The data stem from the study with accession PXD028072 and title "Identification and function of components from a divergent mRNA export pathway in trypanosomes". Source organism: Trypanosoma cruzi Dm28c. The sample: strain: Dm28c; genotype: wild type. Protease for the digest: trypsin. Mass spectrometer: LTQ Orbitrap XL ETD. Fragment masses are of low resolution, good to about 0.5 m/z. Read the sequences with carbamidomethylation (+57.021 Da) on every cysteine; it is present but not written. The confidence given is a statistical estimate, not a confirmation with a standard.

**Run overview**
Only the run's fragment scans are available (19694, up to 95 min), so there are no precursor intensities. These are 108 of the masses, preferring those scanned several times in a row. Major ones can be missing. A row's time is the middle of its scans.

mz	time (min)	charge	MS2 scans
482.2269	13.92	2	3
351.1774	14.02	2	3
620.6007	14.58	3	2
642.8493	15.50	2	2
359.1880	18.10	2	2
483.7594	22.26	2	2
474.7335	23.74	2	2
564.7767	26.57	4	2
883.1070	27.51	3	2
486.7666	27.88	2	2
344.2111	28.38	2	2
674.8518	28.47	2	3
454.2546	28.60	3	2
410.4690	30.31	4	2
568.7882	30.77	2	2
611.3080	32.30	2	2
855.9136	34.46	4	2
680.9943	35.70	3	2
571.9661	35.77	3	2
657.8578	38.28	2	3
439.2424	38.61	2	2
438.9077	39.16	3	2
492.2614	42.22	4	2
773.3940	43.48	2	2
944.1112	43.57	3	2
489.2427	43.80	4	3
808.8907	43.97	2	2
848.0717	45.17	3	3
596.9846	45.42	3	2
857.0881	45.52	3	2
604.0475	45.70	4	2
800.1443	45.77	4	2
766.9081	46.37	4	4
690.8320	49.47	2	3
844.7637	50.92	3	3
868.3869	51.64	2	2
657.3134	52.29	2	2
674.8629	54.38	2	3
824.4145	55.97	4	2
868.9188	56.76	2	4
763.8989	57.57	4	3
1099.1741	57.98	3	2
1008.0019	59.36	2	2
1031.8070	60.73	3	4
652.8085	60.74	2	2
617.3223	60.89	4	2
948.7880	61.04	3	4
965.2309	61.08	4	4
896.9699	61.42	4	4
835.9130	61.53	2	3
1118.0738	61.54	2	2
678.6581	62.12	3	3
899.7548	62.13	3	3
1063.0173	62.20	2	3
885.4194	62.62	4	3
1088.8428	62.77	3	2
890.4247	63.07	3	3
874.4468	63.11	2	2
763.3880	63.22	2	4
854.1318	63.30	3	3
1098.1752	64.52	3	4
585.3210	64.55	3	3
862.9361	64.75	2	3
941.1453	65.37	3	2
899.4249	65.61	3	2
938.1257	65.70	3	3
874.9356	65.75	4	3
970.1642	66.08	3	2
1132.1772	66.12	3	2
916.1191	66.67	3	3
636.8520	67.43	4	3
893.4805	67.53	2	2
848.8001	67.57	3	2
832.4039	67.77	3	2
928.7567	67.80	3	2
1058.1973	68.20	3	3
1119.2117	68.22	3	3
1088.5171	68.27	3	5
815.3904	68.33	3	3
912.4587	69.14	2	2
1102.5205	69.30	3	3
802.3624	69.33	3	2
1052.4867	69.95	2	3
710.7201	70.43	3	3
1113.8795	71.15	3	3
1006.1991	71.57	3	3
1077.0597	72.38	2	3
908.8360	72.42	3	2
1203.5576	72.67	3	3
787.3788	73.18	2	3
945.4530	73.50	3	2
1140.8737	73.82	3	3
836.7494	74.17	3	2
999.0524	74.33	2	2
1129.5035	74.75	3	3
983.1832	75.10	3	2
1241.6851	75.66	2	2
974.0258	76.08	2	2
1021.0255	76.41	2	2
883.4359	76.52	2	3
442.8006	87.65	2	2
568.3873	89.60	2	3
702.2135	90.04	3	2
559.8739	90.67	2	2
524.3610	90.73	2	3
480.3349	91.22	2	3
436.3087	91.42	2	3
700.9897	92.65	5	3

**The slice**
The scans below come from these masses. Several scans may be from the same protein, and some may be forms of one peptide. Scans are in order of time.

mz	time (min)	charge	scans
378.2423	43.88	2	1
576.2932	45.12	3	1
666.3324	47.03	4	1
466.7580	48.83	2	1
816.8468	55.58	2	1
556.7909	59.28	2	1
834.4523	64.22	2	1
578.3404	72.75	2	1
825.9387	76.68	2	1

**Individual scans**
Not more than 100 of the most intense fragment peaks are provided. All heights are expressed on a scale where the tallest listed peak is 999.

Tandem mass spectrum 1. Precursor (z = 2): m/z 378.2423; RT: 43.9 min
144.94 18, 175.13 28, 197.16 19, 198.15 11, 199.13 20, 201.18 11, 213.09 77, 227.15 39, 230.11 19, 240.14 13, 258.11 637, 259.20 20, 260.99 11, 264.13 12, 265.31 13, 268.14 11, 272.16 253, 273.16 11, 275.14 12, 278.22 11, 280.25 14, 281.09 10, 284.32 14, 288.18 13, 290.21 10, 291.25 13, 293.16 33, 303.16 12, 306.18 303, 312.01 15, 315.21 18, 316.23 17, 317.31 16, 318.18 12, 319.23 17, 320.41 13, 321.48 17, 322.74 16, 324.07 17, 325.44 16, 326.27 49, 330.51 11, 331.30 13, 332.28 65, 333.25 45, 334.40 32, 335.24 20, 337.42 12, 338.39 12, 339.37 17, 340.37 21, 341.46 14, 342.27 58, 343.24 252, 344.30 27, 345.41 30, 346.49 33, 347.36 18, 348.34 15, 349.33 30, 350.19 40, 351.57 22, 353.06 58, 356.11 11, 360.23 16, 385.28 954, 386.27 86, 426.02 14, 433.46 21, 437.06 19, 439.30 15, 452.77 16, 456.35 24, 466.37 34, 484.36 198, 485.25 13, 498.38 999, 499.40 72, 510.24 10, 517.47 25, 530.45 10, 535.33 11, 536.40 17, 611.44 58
Candidates, best first:
* SGLLLPR, confident
Fragment assignments:
175.13: y(1)
258.11: b(3)
272.16: y(2)
306.18: y(5)++
343.24: a(4)
385.28: y(3)
386.27: y(3) iso1
456.35: a(5)
466.37: b(5)-H2O
484.36: b(5)
485.25: b(5) iso1
498.38: y(4)
499.40: y(4) iso1
611.44: y(5)

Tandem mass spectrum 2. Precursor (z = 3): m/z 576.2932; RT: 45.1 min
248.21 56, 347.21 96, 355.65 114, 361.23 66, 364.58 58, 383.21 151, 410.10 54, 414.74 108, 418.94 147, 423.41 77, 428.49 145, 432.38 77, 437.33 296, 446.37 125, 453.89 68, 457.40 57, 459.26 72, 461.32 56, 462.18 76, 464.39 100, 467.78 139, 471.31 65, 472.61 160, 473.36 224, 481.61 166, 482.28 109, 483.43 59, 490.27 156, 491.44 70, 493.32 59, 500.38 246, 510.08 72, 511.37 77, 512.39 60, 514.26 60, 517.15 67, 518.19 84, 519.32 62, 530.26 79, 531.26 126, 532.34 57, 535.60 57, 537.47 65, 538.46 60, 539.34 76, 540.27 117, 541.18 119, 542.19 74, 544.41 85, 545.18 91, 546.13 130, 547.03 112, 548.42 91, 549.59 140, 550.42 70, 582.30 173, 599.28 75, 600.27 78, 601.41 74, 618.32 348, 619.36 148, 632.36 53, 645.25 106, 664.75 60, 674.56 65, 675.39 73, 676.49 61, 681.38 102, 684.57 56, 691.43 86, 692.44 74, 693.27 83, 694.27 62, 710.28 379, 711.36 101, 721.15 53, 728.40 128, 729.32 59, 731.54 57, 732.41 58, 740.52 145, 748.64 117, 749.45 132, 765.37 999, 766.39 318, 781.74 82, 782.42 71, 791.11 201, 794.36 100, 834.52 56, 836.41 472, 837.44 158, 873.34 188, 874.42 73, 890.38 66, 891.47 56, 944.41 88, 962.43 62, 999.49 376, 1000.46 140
Candidates, best first:
* EKENVQYAFQEITK, confident
Fragment assignments:
248.21: y(2)
361.23: y(3)
383.21: y(6)++
418.94: y(7)++
437.33: b(7)-H2O++
446.37: b(7)++
490.27: y(4)
491.44: y(4) iso1
500.38: y(8)++
582.30: b(5)-H2O
618.32: y(5)
710.28: b(6)-H2O
728.40: b(6)
729.32: b(6) iso1
740.52: b(12)++
765.37: y(6)
766.39: y(6) iso1
791.11: b(13)++
836.41: y(7)
837.44: y(7) iso1
944.41: b(8)-H2O
962.43: b(8)
999.49: y(8)
1000.46: y(8) iso1

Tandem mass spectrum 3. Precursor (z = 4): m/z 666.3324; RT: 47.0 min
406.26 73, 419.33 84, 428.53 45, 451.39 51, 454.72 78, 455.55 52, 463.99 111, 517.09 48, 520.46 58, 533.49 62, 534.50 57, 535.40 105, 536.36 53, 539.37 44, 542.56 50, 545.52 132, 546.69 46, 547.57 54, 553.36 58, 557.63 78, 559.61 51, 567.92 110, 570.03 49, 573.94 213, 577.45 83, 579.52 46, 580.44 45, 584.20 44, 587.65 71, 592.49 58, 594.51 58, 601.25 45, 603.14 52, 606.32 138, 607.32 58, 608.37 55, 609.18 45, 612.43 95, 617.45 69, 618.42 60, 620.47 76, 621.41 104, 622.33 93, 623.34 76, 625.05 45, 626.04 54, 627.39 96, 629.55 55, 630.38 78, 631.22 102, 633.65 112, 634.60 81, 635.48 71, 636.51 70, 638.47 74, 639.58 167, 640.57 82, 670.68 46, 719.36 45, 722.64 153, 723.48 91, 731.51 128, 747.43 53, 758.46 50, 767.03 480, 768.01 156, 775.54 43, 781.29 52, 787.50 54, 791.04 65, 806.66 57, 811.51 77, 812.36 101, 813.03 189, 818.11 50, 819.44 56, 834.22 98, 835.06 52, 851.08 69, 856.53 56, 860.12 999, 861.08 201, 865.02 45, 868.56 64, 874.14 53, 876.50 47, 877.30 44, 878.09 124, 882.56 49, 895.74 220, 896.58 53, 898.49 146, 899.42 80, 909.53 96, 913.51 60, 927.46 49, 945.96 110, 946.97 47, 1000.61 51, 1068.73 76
Candidates, best first:
* QVSKEEATAWAQQHGISYIETSAK, confident
Fragment assignments:
535.40: y(5)
573.94: y(15)+++
631.22: y(17)+++ or y(6)-NH3
731.51: y(13)++
767.03: y(14)++
811.51: y(7)
860.12: y(15)++
895.74: y(16)++
898.49: y(8)
899.42: y(8) iso1
945.96: y(17)++

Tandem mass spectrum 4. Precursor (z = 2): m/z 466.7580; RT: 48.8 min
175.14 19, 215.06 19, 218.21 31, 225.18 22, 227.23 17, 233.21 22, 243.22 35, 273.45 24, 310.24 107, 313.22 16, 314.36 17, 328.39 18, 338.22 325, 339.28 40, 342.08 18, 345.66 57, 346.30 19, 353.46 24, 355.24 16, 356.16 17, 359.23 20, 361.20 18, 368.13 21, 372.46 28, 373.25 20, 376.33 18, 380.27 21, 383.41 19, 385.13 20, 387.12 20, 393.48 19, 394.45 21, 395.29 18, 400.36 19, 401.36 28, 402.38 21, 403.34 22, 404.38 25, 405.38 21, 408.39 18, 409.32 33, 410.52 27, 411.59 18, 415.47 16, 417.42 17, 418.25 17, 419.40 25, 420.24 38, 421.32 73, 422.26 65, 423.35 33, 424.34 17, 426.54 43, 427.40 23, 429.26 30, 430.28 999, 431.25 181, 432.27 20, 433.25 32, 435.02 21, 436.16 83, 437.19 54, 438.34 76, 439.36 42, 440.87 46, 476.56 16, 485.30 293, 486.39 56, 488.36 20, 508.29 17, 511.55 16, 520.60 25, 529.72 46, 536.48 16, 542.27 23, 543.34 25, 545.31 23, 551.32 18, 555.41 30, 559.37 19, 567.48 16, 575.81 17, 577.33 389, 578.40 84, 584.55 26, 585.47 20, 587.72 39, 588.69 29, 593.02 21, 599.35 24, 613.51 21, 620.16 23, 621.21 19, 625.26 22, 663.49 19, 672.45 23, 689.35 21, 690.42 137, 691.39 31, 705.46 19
Candidates, best first:
* ELIFPDAK, confident
Fragment assignments:
218.21: y(2)
225.18: b(2)-H2O
243.22: b(2)
338.22: b(3)-H2O
430.28: y(4)
431.25: y(4) iso1
485.30: b(4)-H2O
486.39: b(4)-H2O iso1
577.33: y(5)
578.40: y(5) iso1
672.45: y(6)-H2O
690.42: y(6)
691.39: y(6) iso1

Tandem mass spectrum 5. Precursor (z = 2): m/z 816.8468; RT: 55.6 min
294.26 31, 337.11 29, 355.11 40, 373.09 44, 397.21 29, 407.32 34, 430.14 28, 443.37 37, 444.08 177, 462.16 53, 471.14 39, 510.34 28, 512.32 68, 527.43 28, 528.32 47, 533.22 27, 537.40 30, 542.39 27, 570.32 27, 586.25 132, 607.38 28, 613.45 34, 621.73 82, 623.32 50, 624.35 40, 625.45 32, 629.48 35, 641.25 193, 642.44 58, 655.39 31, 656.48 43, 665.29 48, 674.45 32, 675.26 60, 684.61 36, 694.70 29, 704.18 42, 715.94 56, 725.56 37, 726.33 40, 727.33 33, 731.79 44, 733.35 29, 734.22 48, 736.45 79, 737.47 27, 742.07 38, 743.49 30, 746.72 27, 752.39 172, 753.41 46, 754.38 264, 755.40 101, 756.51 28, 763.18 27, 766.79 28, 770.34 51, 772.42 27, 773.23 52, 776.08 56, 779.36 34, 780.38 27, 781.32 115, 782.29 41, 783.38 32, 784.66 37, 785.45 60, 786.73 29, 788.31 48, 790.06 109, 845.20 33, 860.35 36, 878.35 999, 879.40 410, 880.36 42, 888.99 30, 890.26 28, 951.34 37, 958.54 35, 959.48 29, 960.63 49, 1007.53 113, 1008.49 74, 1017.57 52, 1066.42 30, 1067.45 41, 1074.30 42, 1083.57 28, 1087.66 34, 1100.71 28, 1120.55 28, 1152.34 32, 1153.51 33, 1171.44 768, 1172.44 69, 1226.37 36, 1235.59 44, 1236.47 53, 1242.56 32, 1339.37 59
Candidates, best first:
* (+42.01)-SSSSAPGGDCDYIFK, confident
Fragment assignments:
294.26: y(2)
373.09: b(4)-H2O
407.32: y(3)
444.08: b(5)-H2O
462.16: b(5)
570.32: y(4)
586.25: y(10)++
621.73: y(11)++
752.39: y(14)++
770.34: b(9)-H2O
788.31: b(9)
845.20: y(6)
1153.51: y(10)-H2O
1171.44: y(10)
1172.44: y(10) iso1
1226.37: b(12)
1242.56: y(11)
1339.37: b(13)

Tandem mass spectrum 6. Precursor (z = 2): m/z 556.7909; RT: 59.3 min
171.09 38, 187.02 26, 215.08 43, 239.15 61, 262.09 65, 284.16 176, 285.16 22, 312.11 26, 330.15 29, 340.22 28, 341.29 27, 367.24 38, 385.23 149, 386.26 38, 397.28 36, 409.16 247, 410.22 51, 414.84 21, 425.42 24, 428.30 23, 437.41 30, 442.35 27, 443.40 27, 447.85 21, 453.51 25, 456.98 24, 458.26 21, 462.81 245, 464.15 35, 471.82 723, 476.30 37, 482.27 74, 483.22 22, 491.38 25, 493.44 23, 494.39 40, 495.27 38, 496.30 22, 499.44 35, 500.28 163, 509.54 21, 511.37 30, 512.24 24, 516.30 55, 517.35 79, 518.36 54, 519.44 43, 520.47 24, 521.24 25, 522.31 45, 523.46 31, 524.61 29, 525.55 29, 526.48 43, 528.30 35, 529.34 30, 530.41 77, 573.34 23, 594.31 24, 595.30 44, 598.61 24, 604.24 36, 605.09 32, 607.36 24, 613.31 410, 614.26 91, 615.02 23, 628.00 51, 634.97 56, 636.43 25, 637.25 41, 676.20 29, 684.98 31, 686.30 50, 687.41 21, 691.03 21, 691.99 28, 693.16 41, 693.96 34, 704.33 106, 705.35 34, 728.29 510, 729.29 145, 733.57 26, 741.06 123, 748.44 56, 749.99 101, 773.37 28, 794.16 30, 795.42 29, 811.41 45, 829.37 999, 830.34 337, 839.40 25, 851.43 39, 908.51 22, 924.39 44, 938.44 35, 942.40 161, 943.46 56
Candidates, best first:
* GLITDGFFSR, confident
Fragment assignments:
171.09: b(2)
262.09: y(2)
284.16: b(3)
367.24: b(4)-H2O
385.23: b(4)
386.26: b(4) iso1
409.16: y(3)
410.22: y(3) iso1
462.81: y(8)-H2O++
471.82: y(8)++
482.27: b(5)-H2O
483.22: b(5)-H2O iso1
500.28: b(5)
595.30: y(5)-H2O
613.31: y(5)
614.26: y(5) iso1
686.30: b(7)-H2O
687.41: b(7)-H2O iso1
704.33: b(7)
705.35: b(7) iso1
728.29: y(6)
729.29: y(6) iso1
829.37: y(7)
830.34: y(7) iso1
851.43: b(8)
924.39: y(8)-H2O
938.44: b(9)
942.40: y(8)
943.46: y(8) iso1

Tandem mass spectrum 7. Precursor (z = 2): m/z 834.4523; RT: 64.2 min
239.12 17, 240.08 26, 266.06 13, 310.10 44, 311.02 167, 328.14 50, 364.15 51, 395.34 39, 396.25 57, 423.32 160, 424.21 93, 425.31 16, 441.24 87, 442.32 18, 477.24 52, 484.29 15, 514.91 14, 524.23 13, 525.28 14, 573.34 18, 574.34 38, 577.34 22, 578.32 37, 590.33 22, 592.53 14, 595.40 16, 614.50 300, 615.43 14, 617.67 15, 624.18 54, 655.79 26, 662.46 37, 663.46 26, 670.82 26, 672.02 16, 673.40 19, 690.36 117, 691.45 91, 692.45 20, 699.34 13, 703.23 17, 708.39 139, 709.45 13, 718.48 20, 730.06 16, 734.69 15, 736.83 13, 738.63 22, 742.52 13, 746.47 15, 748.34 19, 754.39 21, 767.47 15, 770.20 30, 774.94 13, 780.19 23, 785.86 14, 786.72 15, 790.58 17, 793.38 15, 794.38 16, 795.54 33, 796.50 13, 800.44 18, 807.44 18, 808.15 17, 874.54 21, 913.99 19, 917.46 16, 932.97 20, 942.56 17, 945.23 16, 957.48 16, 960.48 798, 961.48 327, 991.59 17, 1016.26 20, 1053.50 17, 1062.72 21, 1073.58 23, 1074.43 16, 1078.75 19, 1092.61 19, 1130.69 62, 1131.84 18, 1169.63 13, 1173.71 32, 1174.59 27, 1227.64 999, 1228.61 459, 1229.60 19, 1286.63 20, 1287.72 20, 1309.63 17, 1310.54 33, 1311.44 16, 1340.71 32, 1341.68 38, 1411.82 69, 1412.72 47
Candidates, best first:
* QQALPGIPCLLIGCK, confident
Fragment assignments:
240.08: b(2)-NH3
310.10: b(3)-H2O
311.02: b(3)-NH3
328.14: b(3)
364.15: y(3)
423.32: b(4)-H2O
441.24: b(4)
442.32: b(4) iso1
477.24: y(4)
577.34: b(6)-H2O
578.32: b(6)-NH3
590.33: y(5)
614.50: y(11)++
670.82: y(12)++
690.36: b(7)-H2O
708.39: b(7)
709.45: b(7) iso1
960.48: y(8)
961.48: y(8) iso1
1073.58: y(9)
1074.43: y(9) iso1
1130.69: y(10)
1131.84: y(10) iso1
1173.71: b(11)-H2O
1227.64: y(11)
1228.61: y(11) iso1
1286.63: b(12)-H2O
1287.72: b(12)-NH3
1340.71: y(12)
1411.82: y(13)
1412.72: y(13) iso1

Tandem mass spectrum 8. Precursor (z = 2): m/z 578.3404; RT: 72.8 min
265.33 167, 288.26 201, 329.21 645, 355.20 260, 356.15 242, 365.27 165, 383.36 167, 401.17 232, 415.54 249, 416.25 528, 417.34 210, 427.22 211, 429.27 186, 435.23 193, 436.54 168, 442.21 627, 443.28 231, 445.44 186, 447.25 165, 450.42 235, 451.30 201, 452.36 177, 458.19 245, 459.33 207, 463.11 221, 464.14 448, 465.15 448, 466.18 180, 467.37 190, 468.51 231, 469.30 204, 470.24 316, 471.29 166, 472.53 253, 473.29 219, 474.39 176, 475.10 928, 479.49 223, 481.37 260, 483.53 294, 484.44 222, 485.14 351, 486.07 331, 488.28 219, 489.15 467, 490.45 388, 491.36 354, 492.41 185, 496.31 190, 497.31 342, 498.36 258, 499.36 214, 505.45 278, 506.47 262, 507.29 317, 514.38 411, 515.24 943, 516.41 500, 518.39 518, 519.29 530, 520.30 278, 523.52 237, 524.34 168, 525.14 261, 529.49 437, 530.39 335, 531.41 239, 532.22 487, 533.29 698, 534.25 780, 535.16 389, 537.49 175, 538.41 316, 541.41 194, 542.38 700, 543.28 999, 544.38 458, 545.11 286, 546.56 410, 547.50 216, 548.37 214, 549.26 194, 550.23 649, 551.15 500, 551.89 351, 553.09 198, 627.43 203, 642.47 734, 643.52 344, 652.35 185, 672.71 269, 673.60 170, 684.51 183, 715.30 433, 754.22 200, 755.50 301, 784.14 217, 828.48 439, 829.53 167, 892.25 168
Candidates, best first:
* DAVDLLQILR, likely
Fragment assignments:
288.26: y(2)
383.36: y(3)-H2O or b(4)-H2O
401.17: b(4)
496.31: b(5)-H2O
514.38: b(5)
529.49: y(4)
627.43: b(6)
642.47: y(5)
643.52: y(5) iso1
755.50: y(6) or b(7)

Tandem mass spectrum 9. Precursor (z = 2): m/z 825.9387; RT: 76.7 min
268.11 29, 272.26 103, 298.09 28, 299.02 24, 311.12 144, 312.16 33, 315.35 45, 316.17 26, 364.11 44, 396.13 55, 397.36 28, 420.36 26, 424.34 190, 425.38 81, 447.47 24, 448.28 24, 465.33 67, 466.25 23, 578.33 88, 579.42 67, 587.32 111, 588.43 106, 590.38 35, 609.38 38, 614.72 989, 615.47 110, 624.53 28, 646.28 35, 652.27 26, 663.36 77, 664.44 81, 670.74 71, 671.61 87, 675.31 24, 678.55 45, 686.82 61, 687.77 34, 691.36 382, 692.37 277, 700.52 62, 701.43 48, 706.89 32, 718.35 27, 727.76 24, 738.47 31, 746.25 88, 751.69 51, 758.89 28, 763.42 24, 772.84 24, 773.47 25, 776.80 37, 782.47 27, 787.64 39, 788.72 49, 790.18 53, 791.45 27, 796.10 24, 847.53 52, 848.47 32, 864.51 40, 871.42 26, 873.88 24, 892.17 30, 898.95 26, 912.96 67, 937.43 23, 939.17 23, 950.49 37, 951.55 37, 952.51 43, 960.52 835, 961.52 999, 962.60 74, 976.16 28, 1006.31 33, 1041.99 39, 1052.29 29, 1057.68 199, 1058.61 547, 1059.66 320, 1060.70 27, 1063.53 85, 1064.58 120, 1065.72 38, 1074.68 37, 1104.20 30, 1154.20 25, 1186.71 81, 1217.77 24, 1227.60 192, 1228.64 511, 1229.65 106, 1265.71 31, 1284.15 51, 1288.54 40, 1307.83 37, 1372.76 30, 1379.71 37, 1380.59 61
Relative to scan 7, this peptide measures about 17.03 Da lighter. Recurring here: that scan's y(3), y(5), y(8), y(11) and y(11)++. Moved by the same mass: scan 7's b(3) to 311.12, b(4) to 424.34, b(7) to 691.36.
Candidates, best first:
* (-17.03)-QQALPGIPCLLIGCK, probable
Fragment assignments:
311.12: b(3)
364.11: y(3)
396.13: a(4)
424.34: b(4)
578.33: b(6)
590.38: y(5)
614.72: y(11)++
663.36: a(7)
691.36: b(7)
960.52: y(8)
1227.60: y(11)

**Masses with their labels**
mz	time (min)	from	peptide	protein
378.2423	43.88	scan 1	SGLLLPR	Uncharacterized protein (V5B3K3)
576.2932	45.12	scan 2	EKENVQYAFQEITK	Rab1 small GTP-binding protein (V5DKQ7)
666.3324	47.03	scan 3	QVSKEEATAWAQQHGISYIETSAK	Rab1 small GTP-binding protein (V5DKQ7)
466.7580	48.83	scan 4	ELIFPDAK	Uncharacterized protein (V5B3K3)
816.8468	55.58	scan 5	(+42.01)-SSSSAPGGDCDYIFK	Rab1 small GTP-binding protein (V5DKQ7)
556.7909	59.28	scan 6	GLITDGFFSR	Uncharacterized protein (V5B3K3)
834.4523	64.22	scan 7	QQALPGIPCLLIGCK	Rab1 small GTP-binding protein (V5DKQ7)
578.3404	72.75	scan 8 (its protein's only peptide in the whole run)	DAVDLLQILR (uncertain)	Uncharacterized protein (A0A2V2W2H5), if the peptide is right (rests on one peptide)
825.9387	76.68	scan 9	(-17.03)-QQALPGIPCLLIGCK	Rab1 small GTP-binding protein (V5DKQ7)

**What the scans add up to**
- Scans 1, 4 and 6: 3 peptides of Uncharacterized protein (TCDM_10214, V5B3K3). These scans cover residues 123-130, 200-209 and 270-276 of its 287 residues.
- Scans 2, 3, 5, 7 and 9: 4 peptides of Rab1 small GTP-binding protein (TCDM_03326, V5DKQ7). These scans cover residues 100-114, 212-226 and 235-272 of its 317 residues.